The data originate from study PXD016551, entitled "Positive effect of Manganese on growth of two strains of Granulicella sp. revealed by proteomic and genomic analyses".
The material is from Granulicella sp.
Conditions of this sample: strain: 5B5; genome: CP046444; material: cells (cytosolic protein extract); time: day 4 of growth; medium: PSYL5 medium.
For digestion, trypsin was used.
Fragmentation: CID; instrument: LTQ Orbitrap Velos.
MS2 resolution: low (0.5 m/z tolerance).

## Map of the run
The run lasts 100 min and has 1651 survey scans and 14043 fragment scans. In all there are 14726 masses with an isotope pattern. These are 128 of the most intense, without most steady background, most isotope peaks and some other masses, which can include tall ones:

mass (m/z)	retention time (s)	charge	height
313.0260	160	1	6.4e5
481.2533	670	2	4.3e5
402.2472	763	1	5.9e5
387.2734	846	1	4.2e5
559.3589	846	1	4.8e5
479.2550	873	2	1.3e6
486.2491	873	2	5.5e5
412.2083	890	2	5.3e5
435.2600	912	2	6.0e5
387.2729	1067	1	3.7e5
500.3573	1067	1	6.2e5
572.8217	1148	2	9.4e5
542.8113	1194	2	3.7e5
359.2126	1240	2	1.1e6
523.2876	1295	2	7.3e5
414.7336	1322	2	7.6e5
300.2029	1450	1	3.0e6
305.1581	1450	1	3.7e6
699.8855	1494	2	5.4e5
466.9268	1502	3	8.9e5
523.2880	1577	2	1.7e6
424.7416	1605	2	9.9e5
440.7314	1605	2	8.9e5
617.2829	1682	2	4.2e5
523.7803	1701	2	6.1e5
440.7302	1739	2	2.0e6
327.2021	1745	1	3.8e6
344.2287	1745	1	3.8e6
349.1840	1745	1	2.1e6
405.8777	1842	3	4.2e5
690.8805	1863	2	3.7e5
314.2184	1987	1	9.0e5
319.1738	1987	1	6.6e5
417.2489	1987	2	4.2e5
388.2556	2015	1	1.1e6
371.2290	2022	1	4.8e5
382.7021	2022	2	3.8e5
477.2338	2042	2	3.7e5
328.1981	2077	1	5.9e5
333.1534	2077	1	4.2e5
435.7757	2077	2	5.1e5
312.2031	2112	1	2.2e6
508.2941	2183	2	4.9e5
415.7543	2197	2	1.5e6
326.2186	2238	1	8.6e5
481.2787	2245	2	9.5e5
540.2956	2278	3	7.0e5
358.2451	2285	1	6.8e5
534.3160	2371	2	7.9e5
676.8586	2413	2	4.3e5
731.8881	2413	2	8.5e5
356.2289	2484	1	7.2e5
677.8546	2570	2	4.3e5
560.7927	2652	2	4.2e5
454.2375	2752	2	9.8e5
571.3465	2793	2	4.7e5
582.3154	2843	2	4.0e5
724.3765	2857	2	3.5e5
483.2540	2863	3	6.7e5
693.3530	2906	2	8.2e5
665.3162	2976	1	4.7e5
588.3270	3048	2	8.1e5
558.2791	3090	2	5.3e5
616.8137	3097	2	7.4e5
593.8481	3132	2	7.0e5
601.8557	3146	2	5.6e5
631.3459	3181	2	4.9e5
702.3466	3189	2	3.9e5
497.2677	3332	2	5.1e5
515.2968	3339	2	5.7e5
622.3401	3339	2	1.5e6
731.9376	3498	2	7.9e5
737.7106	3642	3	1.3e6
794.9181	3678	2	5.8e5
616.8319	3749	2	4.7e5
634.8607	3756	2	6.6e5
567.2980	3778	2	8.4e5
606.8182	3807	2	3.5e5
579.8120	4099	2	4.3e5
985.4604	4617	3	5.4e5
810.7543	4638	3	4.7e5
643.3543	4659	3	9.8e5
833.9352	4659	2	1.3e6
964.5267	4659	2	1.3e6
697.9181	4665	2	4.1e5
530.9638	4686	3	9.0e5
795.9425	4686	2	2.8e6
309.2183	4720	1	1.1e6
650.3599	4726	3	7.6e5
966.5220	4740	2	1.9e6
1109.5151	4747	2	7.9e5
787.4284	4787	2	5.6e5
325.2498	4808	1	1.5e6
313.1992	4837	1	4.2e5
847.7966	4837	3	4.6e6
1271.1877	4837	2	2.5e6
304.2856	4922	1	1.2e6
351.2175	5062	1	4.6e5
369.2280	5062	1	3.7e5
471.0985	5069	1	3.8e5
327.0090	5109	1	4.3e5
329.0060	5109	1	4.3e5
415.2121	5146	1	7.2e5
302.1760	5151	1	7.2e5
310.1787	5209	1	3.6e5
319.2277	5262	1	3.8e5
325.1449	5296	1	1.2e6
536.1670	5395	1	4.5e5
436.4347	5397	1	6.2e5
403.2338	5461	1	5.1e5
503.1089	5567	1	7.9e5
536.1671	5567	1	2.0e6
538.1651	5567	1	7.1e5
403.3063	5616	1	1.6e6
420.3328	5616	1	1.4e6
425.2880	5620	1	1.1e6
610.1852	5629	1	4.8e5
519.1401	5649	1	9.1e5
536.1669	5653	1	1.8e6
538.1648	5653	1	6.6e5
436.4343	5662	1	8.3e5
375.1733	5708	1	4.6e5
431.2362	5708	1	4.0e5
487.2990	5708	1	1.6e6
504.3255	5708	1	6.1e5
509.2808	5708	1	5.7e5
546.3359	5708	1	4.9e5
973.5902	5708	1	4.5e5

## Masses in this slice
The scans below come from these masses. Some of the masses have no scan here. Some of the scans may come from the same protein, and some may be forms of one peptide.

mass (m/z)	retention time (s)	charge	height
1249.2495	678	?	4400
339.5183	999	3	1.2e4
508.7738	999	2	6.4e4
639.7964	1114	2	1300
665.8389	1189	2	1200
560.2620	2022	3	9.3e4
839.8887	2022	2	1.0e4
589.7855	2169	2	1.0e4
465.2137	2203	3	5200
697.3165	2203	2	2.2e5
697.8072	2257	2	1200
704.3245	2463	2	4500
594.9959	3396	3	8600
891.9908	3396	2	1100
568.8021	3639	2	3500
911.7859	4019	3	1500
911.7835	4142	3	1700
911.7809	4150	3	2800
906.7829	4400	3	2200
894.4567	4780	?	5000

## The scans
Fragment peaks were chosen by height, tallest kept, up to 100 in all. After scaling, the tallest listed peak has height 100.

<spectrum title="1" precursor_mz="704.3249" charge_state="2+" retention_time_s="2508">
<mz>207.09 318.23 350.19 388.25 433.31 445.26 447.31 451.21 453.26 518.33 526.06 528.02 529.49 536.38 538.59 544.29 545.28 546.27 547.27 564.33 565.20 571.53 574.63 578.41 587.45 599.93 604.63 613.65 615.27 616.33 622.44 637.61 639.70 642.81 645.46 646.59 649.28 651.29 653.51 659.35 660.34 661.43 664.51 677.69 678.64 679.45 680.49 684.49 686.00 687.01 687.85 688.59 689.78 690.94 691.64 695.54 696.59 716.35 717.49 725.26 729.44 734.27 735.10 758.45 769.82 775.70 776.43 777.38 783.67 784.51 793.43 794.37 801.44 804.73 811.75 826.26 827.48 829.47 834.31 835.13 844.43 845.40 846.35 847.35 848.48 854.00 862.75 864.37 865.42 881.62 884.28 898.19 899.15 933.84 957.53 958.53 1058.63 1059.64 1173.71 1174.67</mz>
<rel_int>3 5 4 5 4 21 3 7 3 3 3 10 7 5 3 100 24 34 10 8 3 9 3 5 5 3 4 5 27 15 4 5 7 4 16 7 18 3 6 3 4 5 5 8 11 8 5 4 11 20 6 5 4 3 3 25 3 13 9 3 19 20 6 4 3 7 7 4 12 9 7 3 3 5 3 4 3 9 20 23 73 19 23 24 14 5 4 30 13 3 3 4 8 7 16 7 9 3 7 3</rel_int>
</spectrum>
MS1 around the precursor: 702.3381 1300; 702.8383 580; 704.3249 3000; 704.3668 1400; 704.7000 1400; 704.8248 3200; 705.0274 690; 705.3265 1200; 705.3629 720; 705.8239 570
Fragment ions: 207.09 = a2 | 318.23 = y2 | 350.19 = b3 | 447.31 = y3 | 451.21 = b4 | 536.38 = a5 | 544.29 = y4 | 545.28 = y4 M+1 | 546.27 = b5-H2O | 547.27 = b5-H2O M+1 | 564.33 = b5 | 565.20 = b5 M+1 | 615.27 = y5 | 695.54 = p-H2O++ | 729.44 = y6 | 776.43 = b7-NH3 | 777.38 = b7-NH3 M+1 | 793.43 = b7 | 794.37 = b7 M+1 | 844.43 = y7 | 845.40 = y7 M+1 | 846.35 = b8-H2O | 847.35 = b8-NH3 | 848.48 = b8-NH3 M+1 | 864.37 = b8 | 865.42 = b8 M+1 | 957.53 = y8 | 958.53 = y8 M+1 | 1058.63 = y9 | 1059.64 = y9 M+1
Peptide candidates:
1. SFDTIDNAPEE(me)R (70%)
2. SFDTIDNAPE(me)ER (15%)
The site of the modification is ambiguous.
Source protein: Elongation factor Tu (tuf, A0A7W7ZAR6, Granulicella aggregans)

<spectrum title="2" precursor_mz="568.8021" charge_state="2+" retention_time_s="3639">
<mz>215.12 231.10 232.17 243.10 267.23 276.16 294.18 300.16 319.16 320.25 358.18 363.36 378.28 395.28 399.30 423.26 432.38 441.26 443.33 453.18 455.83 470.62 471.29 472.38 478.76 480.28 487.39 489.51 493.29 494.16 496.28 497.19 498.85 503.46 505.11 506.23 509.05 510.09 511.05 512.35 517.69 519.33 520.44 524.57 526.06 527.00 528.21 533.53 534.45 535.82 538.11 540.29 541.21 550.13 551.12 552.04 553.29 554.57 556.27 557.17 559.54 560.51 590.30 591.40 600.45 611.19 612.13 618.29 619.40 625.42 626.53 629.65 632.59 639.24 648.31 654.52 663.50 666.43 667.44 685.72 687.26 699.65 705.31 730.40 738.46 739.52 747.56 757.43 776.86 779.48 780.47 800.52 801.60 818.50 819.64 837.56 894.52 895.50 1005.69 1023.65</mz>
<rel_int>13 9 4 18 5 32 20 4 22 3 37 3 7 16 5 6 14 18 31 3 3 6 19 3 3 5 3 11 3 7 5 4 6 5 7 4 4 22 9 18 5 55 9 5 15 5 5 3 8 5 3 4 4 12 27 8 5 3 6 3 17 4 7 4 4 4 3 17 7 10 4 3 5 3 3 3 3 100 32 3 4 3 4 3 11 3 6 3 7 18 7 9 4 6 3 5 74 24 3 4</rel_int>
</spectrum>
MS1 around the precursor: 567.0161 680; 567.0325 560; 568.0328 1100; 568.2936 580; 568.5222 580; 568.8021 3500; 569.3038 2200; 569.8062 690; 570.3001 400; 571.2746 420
Fragment ions: 215.12 = a2 or y2-NH3 | 232.17 = y2 | 243.10 = b2 | 319.16 = y3 | 358.18 = b3 | 432.38 = y4 | 443.33 = a4 | 453.18 = b4-H2O | 471.29 = b4 | 472.38 = b4 M+1 | 512.35 = y9++ | 519.33 = y5 | 520.44 = y5 M+1 | 618.29 = b5 | 619.40 = b5 M+1 | 666.43 = y6 | 667.44 = y6 M+1 | 705.31 = b6 | 779.48 = y7 | 780.47 = y7 M+1 | 800.52 = b7-H2O | 801.60 = b7-H2O M+1 | 818.50 = b7 | 819.64 = b7 M+1 | 894.52 = y8 | 895.50 = y8 M+1
Peptide candidates:
1. IEDIFSISGR (99%)
Source protein: Elongation factor Tu (tuf, A0A7W7ZAR6, Granulicella aggregans)

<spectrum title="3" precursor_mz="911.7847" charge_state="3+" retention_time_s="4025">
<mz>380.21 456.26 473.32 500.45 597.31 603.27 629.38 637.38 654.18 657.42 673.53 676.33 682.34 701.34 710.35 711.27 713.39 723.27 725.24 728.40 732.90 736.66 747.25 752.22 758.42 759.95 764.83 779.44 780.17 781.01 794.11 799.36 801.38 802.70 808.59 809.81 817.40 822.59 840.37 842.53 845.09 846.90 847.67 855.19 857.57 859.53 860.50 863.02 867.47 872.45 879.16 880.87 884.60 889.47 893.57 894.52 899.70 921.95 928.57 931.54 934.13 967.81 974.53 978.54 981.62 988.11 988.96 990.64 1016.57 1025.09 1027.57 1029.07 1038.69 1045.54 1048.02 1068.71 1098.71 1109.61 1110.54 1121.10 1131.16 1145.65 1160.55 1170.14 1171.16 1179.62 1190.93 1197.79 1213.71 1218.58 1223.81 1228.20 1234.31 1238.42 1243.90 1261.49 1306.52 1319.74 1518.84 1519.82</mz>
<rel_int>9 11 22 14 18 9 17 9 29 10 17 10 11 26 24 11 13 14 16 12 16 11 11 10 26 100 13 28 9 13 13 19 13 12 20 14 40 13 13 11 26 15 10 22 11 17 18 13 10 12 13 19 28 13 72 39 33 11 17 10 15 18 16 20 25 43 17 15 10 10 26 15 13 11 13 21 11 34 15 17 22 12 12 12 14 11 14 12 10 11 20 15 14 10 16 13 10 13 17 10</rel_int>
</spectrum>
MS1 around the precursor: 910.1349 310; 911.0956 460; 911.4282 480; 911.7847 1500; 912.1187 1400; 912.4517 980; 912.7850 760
Fragment ions: 473.32 = y4 | 701.34 = y6 | 710.35 = b14++ | 758.42 = y7 | 759.95 = b15++ | 845.09 = b17++ | 974.53 = y9 | 988.11 = b20++ | 1045.54 = y10 | 1131.16 = b23++ | 1179.62 = b24++ | 1243.90 = b25++ | 1306.52 = b13 | 1518.84 = b15 | 1519.82 = b15 M+1
Peptide candidates:
1. NM(ox)ITGAAQM(ox)DGAILVVAATDGPMPQTK (90%)
Source protein: Elongation factor Tu (tuf, A0A7W7ZAR6, Granulicella aggregans)

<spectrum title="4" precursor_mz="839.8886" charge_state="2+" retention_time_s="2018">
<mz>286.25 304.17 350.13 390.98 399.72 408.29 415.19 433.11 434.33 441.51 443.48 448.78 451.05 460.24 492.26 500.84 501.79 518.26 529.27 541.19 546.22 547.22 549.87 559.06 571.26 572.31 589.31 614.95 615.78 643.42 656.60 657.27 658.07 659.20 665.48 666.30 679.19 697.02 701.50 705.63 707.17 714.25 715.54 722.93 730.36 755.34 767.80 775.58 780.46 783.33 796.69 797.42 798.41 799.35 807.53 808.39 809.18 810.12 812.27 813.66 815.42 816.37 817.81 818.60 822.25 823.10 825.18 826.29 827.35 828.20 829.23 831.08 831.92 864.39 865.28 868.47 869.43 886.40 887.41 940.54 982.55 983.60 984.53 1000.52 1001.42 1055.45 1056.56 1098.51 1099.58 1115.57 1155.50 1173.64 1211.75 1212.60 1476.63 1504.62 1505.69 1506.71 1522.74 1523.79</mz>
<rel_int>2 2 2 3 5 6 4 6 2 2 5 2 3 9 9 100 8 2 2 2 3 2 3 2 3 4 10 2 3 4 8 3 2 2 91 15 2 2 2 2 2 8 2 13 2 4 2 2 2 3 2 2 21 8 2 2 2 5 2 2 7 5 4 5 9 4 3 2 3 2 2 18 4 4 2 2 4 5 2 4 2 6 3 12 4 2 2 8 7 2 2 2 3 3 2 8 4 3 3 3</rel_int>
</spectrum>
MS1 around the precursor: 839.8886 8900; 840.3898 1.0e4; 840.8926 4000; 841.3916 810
Fragment ions: 304.17 = y2 | 350.13 = b3 | 433.11 = b4-H2O | 451.05 = b4 | 460.24 = y3 | 500.84 = y8++ | 546.22 = b5-H2O | 571.26 = y4-H2O | 572.31 = y4-NH3 | 589.31 = y4 | 665.48 = y11++ | 722.93 = y12++ | 797.42 = y6-H2O | 798.41 = y6-NH3 | 799.35 = y6-NH3 M+1 | 815.42 = y6 | 831.08 = p-H2O++ | 864.39 = b8 | 865.28 = b8 M+1 | 869.43 = y7-NH3 | 886.40 = y7 | 887.41 = y7 M+1 | 982.55 = y8-H2O | 1000.52 = y8 | 1001.42 = y8 M+1 | 1098.51 = y9-NH3 | 1099.58 = y9-NH3 M+1 | 1476.63 = a13 | 1504.62 = b13 | 1505.69 = b13 M+1
Peptide candidates:
1. SFDTIDNAPEERER (99%)
Source protein: Elongation factor Tu (tuf, A0A7W7ZAR6, Granulicella aggregans)

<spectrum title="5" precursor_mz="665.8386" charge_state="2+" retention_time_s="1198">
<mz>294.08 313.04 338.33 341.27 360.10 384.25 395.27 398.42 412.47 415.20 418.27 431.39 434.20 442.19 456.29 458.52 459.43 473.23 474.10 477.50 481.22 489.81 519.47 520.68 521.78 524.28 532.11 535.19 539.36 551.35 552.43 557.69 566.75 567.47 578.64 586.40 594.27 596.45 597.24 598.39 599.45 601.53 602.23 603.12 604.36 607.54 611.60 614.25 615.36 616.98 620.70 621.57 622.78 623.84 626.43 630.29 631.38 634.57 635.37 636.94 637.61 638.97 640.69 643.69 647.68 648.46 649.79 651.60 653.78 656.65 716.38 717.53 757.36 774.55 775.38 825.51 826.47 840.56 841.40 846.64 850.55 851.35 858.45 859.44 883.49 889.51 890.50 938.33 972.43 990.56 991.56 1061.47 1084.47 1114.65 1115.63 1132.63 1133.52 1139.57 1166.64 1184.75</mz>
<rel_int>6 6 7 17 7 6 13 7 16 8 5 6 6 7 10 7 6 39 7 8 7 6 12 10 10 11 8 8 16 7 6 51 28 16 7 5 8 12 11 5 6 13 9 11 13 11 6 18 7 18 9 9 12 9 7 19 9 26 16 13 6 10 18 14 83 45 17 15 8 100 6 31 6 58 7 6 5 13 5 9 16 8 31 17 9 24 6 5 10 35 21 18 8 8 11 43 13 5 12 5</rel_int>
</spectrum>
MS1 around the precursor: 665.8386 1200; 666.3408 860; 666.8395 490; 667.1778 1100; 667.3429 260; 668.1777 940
Fragment ions: 341.27 = b4 | 456.29 = y4-NH3 | 473.23 = y4 | 474.10 = y4 M+1 | 539.36 = b6-H2O | 586.40 = a7 | 596.45 = b7-H2O | 614.25 = b7 | 615.36 = b7 M+1 | 656.65 = p-H2O++ | 717.53 = y6 | 757.36 = y7-NH3 | 774.55 = y7 | 775.38 = y7 M+1 | 840.56 = b9-H2O | 841.40 = b9-H2O M+1 | 858.45 = b9 | 859.44 = b9 M+1 | 889.51 = y8 | 890.50 = y8 M+1 | 990.56 = y9 | 991.56 = y9 M+1 | 1061.47 = y10 | 1114.65 = y11-H2O | 1115.63 = y11-NH3 | 1132.63 = y11 | 1133.52 = y11 M+1 | 1166.64 = b12-H2O | 1184.75 = b12
Peptide candidates:
1. VVAATDGPM(ox)PQTK (98%)
Source protein: Elongation factor Tu (tuf, A0A7W7ZAR6, Granulicella aggregans)

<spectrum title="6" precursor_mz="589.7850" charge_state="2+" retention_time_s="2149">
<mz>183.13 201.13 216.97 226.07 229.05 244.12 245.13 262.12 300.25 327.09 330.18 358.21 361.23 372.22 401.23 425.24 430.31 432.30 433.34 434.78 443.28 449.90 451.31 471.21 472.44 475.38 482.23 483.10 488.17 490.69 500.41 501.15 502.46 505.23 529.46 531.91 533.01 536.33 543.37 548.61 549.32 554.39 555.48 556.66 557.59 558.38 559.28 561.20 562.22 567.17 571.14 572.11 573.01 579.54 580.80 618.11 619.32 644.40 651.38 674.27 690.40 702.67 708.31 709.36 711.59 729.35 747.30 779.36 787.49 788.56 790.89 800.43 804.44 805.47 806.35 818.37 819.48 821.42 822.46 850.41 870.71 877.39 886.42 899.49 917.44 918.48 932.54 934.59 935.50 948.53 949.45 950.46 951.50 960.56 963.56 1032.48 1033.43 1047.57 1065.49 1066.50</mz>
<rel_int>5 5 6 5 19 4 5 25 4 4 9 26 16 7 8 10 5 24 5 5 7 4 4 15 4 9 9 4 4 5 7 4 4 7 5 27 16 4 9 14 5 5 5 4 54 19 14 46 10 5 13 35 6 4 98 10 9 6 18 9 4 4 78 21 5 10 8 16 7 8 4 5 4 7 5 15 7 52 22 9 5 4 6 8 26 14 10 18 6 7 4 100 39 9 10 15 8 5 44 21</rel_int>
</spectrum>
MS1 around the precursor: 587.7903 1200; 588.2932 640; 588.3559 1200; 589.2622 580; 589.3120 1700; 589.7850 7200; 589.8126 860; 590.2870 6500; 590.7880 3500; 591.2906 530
Fragment ions: 201.13 = a2 | 229.05 = b2 | 244.12 = y2-H2O | 245.13 = y2-NH3 | 262.12 = y2 | 330.18 = a3 | 358.21 = b3 | 361.23 = y3 | 432.30 = y4 | 433.34 = y4 M+1 | 443.28 = a4 | 471.21 = b4 | 561.20 = y5 | 562.22 = y5 M+1 | 580.80 = p-H2O++ | 690.40 = y6-H2O | 708.31 = y6 | 709.36 = y6 M+1 | 729.35 = b6-H2O | 747.30 = b6 | 800.43 = b7-H2O | 804.44 = y7-NH3 | 818.37 = b7 | 819.48 = b7 M+1 | 821.42 = y7 | 822.46 = y7 M+1 | 899.49 = b8-H2O | 917.44 = b8 | 918.48 = b8 M+1 | 950.46 = y8 | 951.50 = y8 M+1 | 1032.48 = b9 | 1033.43 = b9 M+1 | 1047.57 = y9-H2O | 1065.49 = y9 | 1066.50 = y9 M+1
Peptide candidates:
1. IDELM(ox)EAVDK (99%)
Source protein: Elongation factor Tu (tuf, A0A7W7ZAR6, Granulicella aggregans)

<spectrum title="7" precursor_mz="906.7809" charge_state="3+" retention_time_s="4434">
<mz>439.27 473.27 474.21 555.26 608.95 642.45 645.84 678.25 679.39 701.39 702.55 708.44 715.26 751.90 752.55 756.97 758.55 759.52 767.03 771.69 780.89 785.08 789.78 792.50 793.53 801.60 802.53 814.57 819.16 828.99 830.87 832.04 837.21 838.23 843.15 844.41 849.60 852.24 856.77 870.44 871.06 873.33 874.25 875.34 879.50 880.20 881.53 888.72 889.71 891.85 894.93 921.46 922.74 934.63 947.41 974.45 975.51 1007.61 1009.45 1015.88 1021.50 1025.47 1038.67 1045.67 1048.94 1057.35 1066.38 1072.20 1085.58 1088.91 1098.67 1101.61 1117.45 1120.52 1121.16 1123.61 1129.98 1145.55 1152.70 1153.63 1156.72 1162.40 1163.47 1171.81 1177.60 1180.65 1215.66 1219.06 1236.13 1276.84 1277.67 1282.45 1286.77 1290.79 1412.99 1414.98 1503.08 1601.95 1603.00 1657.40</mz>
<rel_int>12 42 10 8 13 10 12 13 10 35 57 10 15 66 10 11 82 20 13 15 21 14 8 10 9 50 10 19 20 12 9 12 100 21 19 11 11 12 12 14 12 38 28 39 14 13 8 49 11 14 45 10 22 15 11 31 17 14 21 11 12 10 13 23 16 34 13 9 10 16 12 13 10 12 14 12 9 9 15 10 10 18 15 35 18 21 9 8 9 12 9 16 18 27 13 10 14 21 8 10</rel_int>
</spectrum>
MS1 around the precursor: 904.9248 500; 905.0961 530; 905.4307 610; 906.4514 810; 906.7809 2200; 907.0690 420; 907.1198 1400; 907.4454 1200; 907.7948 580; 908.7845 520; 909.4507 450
Fragment ions: none
Peptide candidates: no reliable match

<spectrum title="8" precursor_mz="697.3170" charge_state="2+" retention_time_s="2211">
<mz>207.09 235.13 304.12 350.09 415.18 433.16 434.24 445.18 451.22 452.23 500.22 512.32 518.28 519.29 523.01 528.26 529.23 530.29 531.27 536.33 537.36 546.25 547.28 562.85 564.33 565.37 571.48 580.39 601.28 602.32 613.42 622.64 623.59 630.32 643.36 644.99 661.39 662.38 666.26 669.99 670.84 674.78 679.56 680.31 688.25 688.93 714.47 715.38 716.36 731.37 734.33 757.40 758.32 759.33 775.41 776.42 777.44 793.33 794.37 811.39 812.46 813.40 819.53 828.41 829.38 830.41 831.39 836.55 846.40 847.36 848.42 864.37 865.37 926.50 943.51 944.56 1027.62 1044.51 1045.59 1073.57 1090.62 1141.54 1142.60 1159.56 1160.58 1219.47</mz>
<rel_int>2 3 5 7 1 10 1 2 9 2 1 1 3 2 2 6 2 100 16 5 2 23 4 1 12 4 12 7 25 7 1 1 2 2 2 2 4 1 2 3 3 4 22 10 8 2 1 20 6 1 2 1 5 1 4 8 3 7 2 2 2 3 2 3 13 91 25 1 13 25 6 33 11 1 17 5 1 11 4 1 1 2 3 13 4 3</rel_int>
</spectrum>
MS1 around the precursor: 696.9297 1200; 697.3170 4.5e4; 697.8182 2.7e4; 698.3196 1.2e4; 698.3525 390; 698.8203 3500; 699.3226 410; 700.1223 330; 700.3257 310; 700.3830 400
Compared with scan 4, the neutral mass is about 285.14 Da lighter. Recurring here: that scan's b3, b4, b8 and y2. Moved by the same mass, divided by the ion's charge: that scan's b13 to 1219.47 (b11 here), y6 to 530.29 (y4 here), y7 to 601.28 (y5 here), y8 to 715.38 (y6 here), y12++ to 580.39 (y10++ here).
Fragment ions: 207.09 = a2 | 235.13 = b2 | 304.12 = y2 | 350.09 = b3 | 433.16 = b4-H2O or y3 | 451.22 = b4 | 452.23 = b4 M+1 | 530.29 = y4 | 531.27 = y4 M+1 | 536.33 = a5 | 546.25 = b5-H2O | 564.33 = b5 | 565.37 = b5 M+1 | 571.48 = y10-H2O++ | 580.39 = y10++ | 601.28 = y5 | 602.32 = y5 M+1 | 661.39 = b6-H2O | 662.38 = b6-H2O M+1 | 715.38 = y6 | 716.36 = y6 M+1 | 775.41 = b7-H2O | 776.42 = b7-NH3 | 777.44 = b7-NH3 M+1 | 793.33 = b7 | 794.37 = b7 M+1 | 813.40 = y7-NH3 | 830.41 = y7 | 831.39 = y7 M+1 | 846.40 = b8-H2O | 847.36 = b8-NH3 | 848.42 = b8-NH3 M+1 | 864.37 = b8 | 865.37 = b8 M+1 | 943.51 = y8 | 1044.51 = y9 | 1045.59 = y9 M+1 | 1141.54 = y10-H2O | 1142.60 = y10-NH3 | 1159.56 = y10 | 1160.58 = y10 M+1 | 1219.47 = b11
Peptide candidates:
1. SFDTIDNAPEER (99%)
Source protein: Elongation factor Tu (tuf, A0A7W7ZAR6, Granulicella aggregans)

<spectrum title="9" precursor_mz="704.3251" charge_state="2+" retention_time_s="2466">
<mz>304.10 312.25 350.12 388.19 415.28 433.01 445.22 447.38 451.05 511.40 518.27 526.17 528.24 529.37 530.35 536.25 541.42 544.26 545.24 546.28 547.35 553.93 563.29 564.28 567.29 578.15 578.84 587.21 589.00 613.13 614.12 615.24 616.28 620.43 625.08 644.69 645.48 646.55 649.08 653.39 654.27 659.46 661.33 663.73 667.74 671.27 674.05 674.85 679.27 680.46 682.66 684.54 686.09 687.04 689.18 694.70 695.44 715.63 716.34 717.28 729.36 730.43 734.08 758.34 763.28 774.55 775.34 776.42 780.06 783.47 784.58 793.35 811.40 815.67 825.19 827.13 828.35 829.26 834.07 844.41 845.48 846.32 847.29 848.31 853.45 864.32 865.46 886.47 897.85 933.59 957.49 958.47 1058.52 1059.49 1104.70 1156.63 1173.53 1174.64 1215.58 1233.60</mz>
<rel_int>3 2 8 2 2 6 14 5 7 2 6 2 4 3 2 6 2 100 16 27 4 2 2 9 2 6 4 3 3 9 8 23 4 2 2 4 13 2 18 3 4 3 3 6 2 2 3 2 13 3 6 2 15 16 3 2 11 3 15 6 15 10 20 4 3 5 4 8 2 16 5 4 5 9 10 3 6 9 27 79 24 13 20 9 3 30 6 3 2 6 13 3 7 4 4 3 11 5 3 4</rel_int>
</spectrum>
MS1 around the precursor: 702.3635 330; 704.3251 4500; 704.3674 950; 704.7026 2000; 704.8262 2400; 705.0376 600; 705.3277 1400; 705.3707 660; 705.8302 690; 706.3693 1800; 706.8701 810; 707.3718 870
Compared with scan 8, this peptide measures about 14.02 Da heavier. The peaks in common include that scan's b3, b5, b7, b8 and y2. Moved by the same mass: scan 8's b11 to 1233.60, y4 to 544.26, y5 to 615.24, y6 to 729.36, y7 to 844.41.
Fragment ions: 304.10 = y2 | 350.12 = b3 | 536.25 = a5 | 544.26 = y4 | 545.24 = y4 M+1 | 546.28 = b5-H2O | 547.35 = b5-H2O M+1 | 564.28 = b5 | 615.24 = y5 | 616.28 = y5 M+1 | 661.33 = b6-H2O | 679.27 = b6 | 680.46 = b6 M+1 | 695.44 = p-H2O++ | 729.36 = y6 | 793.35 = b7 | 844.41 = y7 | 845.48 = y7 M+1 | 847.29 = b8-NH3 | 848.31 = b8-NH3 M+1 | 864.32 = b8 | 865.46 = b8 M+1 | 957.49 = y8 | 958.47 = y8 M+1 | 1058.52 = y9 | 1059.49 = y9 M+1 | 1173.53 = y10 | 1174.64 = y10 M+1 | 1215.58 = b11-H2O | 1233.60 = b11
Peptide candidates:
1. SFDTIDNAPE(me)ER (75%)
2. SFDTIDNAPEE(me)R (10%)
The site of the modification is ambiguous.
Source protein: Elongation factor Tu (tuf, A0A7W7ZAR6, Granulicella aggregans)

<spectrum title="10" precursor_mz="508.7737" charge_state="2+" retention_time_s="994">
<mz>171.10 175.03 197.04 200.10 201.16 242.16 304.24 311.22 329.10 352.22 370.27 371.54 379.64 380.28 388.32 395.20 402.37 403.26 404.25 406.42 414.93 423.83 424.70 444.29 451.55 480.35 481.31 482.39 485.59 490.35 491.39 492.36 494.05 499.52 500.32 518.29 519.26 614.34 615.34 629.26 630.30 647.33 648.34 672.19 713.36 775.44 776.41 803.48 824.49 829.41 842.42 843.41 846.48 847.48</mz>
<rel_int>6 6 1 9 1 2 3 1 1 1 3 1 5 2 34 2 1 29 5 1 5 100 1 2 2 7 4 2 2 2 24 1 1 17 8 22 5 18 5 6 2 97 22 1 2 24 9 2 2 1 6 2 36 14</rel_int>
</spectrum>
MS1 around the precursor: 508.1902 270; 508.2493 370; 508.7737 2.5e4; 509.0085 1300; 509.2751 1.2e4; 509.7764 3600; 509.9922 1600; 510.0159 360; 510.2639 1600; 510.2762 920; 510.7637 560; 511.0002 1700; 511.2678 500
Fragment ions: 171.10 = b2 | 175.03 = y1 | 242.16 = b3 | 304.24 = y2 | 370.27 = b4 | 388.32 = y6++ | 403.26 = y3 | 404.25 = y3 M+1 | 423.83 = y7++ | 480.35 = y8++ | 518.29 = y4 | 519.26 = y4 M+1 | 614.34 = b6 | 615.34 = b6 M+1 | 629.26 = y5-H2O | 647.33 = y5 | 648.34 = y5 M+1 | 713.36 = b7 | 775.44 = y6 | 776.41 = y6 M+1 | 842.42 = b8 | 843.41 = b8 M+1 | 846.48 = y7 | 847.48 = y7 M+1
Peptide candidates:
1. GIAKEDVER (99%)
Source protein: a variant or close relative of Elongation factor Tu (tuf, A0A7W7ZAR6, Granulicella aggregans)

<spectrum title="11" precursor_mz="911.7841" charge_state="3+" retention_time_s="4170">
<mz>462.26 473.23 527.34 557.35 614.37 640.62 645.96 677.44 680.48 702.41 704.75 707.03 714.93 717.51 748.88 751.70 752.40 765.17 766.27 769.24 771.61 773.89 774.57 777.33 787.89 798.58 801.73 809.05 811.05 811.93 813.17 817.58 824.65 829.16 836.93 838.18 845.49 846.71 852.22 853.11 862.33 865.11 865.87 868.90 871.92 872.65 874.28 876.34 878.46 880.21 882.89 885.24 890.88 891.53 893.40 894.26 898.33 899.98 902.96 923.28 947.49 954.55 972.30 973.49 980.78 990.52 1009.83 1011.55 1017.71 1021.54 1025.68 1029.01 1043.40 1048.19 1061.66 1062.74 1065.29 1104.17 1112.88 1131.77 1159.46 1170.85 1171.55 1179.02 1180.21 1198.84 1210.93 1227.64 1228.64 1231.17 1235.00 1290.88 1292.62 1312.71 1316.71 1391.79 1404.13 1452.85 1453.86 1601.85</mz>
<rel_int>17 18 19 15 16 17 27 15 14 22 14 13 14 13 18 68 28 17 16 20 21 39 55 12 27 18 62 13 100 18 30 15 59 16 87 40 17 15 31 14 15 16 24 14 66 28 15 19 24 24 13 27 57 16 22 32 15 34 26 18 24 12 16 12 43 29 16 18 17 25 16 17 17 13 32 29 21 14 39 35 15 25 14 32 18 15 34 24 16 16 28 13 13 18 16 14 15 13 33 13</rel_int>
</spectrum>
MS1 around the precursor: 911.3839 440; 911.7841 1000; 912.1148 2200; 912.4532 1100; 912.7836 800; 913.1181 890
Fragment ions: 473.23 = y4 | 645.96 = b13++ | 702.41 = b14++ | 717.51 = y6 | 774.57 = y7 | 801.73 = b16++ | 836.93 = b17++ | 872.65 = b18++ | 923.28 = b19++ | 980.78 = b20++ | 990.52 = y9 | 1061.66 = y10 | 1601.85 = b16
Peptide candidates:
1. NMITGAAQM(ox)DGAILVVAATDGPM(ox)PQTK (45%)
2. NM(ox)ITGAAQMDGAILVVAATDGPM(ox)PQTK (45%)
The site of the modification is ambiguous.
Source protein: Elongation factor Tu (tuf, A0A7W7ZAR6, Granulicella aggregans)

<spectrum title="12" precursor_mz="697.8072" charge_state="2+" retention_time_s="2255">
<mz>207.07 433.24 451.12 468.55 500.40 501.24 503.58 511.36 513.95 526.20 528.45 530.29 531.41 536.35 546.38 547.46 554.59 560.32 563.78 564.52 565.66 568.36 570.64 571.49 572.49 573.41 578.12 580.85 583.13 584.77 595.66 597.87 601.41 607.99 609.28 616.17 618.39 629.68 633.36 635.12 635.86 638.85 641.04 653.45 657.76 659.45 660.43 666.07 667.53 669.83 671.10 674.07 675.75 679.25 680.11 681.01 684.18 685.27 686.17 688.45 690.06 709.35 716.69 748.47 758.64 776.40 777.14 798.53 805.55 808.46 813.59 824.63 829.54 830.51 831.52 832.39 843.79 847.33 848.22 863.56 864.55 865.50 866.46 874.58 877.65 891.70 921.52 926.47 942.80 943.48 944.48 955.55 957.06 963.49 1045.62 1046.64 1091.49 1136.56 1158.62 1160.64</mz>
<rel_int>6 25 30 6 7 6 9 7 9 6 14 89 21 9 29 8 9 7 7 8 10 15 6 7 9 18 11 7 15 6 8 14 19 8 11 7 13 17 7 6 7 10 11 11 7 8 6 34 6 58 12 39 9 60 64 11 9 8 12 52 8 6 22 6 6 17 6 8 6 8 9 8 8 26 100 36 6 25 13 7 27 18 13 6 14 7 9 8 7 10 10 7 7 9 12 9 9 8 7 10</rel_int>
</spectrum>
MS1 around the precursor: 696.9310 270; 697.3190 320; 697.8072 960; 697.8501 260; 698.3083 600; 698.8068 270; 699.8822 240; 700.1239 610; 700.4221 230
Compared with scan 8, this peptide measures about 0.98 Da heavier. The peaks in common include scan 8's b4, b5, y4, y5 and y10++.
Fragment ions: 207.07 = a2 | 433.24 = y3 or b4-H2O | 451.12 = b4 | 530.29 = y4 | 531.41 = y4 M+1 | 536.35 = a5 | 546.38 = b5-H2O | 547.46 = b5-H2O M+1 | 564.52 = b5 | 580.85 = y10++ | 601.41 = y5 | 679.25 = b6 | 688.45 = p-H2O++ | 776.40 = b7-H2O | 831.52 = y7 | 832.39 = y7 M+1 | 847.33 = b8-H2O | 848.22 = b8-H2O M+1 | 926.47 = y8-H2O | 944.48 = y8 or b9-H2O | 1045.62 = y9 | 1046.64 = y9 M+1 | 1091.49 = b10 | 1160.64 = y10
Peptide candidates:
1. SFDTIDN(deam)APEER (98%)
Source protein: Elongation factor Tu (tuf, A0A7W7ZAR6, Granulicella aggregans)

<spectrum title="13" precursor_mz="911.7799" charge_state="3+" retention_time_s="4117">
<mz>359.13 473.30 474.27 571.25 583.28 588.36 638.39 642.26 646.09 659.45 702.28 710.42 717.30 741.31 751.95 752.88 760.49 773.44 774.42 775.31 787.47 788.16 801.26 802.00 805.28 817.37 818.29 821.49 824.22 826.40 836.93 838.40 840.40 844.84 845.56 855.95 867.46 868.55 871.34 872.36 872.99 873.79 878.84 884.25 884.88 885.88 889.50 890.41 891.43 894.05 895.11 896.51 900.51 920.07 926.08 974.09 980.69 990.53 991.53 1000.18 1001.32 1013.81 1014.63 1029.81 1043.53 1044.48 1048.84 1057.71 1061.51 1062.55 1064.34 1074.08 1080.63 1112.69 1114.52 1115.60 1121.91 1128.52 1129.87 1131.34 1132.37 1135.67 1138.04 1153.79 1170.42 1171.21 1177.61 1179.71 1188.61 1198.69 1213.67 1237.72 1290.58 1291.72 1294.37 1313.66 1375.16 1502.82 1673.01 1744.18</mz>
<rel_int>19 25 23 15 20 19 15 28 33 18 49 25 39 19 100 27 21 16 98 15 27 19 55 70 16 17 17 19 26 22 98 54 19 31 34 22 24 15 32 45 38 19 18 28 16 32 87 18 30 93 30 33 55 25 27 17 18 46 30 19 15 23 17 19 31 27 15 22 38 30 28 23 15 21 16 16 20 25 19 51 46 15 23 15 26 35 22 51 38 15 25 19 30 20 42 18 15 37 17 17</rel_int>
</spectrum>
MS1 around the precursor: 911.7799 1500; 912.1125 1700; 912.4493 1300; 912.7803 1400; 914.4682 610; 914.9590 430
Same precursor as scan 3, but 2 min later. A modification may sit on another residue here, which would move the fragments between the two sites. Shared peaks include scan 3's b23++, b24++ and y4.
Fragment ions: 473.30 = y4 | 571.25 = b6-NH3 | 588.36 = b6 | 646.09 = b13++ | 659.45 = b7 | 702.28 = b14++ | 717.30 = y6 | 751.95 = b15++ | 774.42 = y7 | 775.31 = y7 M+1 | 787.47 = b8 | 801.26 = b16++ | 836.93 = b17++ | 872.36 = b18++ | 889.50 = y8 | 890.41 = y8 M+1 | 900.51 = y18++ | 974.09 = y19++ | 980.69 = b20++ | 990.53 = y9 | 991.53 = y9 M+1 | 1000.18 = b21-H2O++ | 1057.71 = b22++ | 1061.51 = y10 | 1062.55 = y10 M+1 | 1114.52 = y11-H2O | 1131.34 = b23++ | 1177.61 = b12 | 1179.71 = b24++ | 1213.67 = y12-H2O | 1290.58 = b13 | 1291.72 = b13 M+1 | 1294.37 = b26++ | 1313.66 = y13-NH3 | 1502.82 = b15 | 1673.01 = b17
Peptide candidates:
1. NMITGAAQM(ox)DGAILVVAATDGPM(ox)PQTK (99%)
Source protein: Elongation factor Tu (tuf, A0A7W7ZAR6, Granulicella aggregans)

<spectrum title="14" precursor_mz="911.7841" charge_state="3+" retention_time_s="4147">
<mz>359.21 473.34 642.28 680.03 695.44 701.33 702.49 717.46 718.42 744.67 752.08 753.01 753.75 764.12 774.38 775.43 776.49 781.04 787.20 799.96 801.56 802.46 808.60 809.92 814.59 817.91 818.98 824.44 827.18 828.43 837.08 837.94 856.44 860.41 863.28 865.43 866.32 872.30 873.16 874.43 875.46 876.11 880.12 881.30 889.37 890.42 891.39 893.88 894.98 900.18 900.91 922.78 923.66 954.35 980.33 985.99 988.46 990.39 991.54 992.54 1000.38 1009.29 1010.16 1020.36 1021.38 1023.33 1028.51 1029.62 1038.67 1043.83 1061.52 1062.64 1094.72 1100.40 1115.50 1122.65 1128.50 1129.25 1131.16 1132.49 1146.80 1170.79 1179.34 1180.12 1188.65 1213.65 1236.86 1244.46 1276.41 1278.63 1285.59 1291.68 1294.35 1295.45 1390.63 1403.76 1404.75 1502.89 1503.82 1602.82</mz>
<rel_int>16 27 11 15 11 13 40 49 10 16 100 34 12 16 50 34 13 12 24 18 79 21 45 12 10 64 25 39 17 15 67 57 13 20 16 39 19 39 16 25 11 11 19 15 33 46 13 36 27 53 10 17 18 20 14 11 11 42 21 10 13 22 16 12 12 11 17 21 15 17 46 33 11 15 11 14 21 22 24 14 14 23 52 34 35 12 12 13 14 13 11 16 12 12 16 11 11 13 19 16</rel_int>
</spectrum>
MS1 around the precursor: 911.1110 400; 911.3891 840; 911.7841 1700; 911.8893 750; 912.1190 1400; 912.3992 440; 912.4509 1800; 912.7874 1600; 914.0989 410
Same precursor as scan 13. Shared peaks include that scan's b26++, y4, y6, y7, y8, y9, y10 and y18++.
Fragment ions: 473.34 = y4 | 642.28 = b7-NH3 | 702.49 = b14++ | 717.46 = y6 | 718.42 = y6 M+1 | 752.08 = b15++ | 774.38 = y7 | 801.56 = b16++ | 814.59 = y16++ | 837.08 = b17++ | 872.30 = b18++ | 889.37 = y8 | 900.18 = y18++ | 990.39 = y9 | 991.54 = y9 M+1 | 1009.29 = b21++ | 1061.52 = y10 | 1062.64 = y10 M+1 | 1115.50 = y11-NH3 | 1131.16 = b23++ | 1132.49 = y11 | 1179.34 = b24++ or y24-H2O++ | 1294.35 = b26++ | 1403.76 = b14 | 1404.75 = b14 M+1
Peptide candidates:
1. NMITGAAQM(ox)DGAILVVAATDGPM(ox)PQTK (80%)
2. NM(ox)ITGAAQMDGAILVVAATDGPM(ox)PQTK (20%)
The site of the modification is ambiguous.
Source protein: Elongation factor Tu (tuf, A0A7W7ZAR6, Granulicella aggregans)

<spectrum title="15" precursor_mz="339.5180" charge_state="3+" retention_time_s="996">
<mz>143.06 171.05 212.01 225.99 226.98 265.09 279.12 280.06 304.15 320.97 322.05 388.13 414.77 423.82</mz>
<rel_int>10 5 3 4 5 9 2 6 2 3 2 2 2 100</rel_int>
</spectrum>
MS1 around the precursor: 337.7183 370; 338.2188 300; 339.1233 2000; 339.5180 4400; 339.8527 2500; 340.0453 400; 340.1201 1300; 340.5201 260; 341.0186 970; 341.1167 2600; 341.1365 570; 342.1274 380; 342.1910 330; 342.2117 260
The same neutral mass as scan 10, in a different charge state and at about the same time. The peaks in common include scan 10's b2, y2 and y7++.
Fragment ions: 143.06 = a2 | 171.05 = b2 | 304.15 = y2 | 423.82 = y7++
Peptide candidates:
1. GIAKEDVER (90%)
Source protein: a variant or close relative of Elongation factor Tu (tuf, A0A7W7ZAR6, Granulicella aggregans)

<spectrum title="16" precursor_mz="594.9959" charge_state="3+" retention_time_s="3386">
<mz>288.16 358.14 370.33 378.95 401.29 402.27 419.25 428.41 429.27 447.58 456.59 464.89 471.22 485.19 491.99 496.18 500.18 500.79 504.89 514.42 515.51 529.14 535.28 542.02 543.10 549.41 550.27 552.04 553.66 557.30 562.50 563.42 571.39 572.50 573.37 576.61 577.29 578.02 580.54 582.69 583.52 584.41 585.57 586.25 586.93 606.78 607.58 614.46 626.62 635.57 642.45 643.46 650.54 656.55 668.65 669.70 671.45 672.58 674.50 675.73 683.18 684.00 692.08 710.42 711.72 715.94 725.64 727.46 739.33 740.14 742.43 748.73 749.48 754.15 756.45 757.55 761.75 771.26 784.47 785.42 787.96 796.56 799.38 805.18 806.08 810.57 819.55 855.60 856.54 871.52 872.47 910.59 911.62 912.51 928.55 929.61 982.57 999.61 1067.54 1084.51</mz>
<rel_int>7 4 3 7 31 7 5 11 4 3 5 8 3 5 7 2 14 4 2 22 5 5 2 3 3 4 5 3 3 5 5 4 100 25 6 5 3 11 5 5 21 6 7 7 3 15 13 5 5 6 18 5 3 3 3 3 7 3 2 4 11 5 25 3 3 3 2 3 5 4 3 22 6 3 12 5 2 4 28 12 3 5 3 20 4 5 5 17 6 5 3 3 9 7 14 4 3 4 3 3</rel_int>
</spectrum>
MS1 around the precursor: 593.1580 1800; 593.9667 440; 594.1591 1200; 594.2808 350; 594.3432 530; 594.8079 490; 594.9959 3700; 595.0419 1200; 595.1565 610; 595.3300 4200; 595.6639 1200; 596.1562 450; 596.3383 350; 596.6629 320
Fragment ions: 288.16 = y2 | 370.33 = b3 | 401.29 = y3 | 402.27 = y3 M+1 | 428.41 = b8++ | 464.89 = y9++ | 500.18 = y10++ | 514.42 = y4 | 515.51 = y4 M+1 | 571.39 = y5 | 572.50 = y5 M+1 | 606.78 = b12++ | 642.45 = y6 | 643.46 = y6 M+1 | 671.45 = b6 | 672.58 = b6 M+1 | 692.08 = b14++ | 748.73 = b15++ | 756.45 = y7 | 757.55 = y7 M+1 | 784.47 = b7 | 785.42 = b7 M+1 | 805.18 = b16++ | 855.60 = b8 | 856.54 = b8 M+1 | 871.52 = y8 | 928.55 = y9 | 929.61 = y9 M+1 | 999.61 = y10
Peptide candidates:
1. KQLDEGLAGDNAGLLLR (99%)
Source protein: Elongation factor Tu (tuf, A0A7W7ZAR6, Granulicella aggregans)

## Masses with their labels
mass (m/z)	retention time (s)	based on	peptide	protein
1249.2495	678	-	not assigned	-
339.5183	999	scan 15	GIAKEDVER	a variant or close relative of tuf
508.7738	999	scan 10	GIAKEDVER	a variant or close relative of tuf
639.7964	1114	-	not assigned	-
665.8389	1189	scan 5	VVAATDGPM(ox)PQTK	tuf
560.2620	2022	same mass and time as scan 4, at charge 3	SFDTIDNAPEERER	tuf
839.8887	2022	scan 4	SFDTIDNAPEERER	tuf
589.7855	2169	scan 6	IDELM(ox)EAVDK	tuf
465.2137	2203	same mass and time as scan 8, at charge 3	SFDTIDNAPEER	tuf
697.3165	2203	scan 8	SFDTIDNAPEER	tuf
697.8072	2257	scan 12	SFDTIDN(deam)APEER	tuf
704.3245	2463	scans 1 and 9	SFDTIDNAPE(me)ER (site uncertain)	tuf
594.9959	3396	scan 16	KQLDEGLAGDNAGLLLR	tuf
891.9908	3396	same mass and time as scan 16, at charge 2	KQLDEGLAGDNAGLLLR	tuf
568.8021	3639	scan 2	IEDIFSISGR	tuf
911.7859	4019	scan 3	NM(ox)ITGAAQM(ox)DGAILVVAATDGPMPQTK	tuf
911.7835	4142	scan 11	NMITGAAQM(ox)DGAILVVAATDGPM(ox)PQTK (site uncertain)	tuf
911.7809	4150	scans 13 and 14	NMITGAAQM(ox)DGAILVVAATDGPM(ox)PQTK	tuf
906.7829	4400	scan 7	not assigned	-
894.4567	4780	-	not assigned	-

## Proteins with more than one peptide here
- Scans 1, 2, 3, 4, 5, 6, 8, 9, 10, 11, 12, 13, 14, 15 and 16: 8 peptides of Elongation factor Tu (tuf, A0A7W7ZAR6, Granulicella aggregans) or of its close relatives.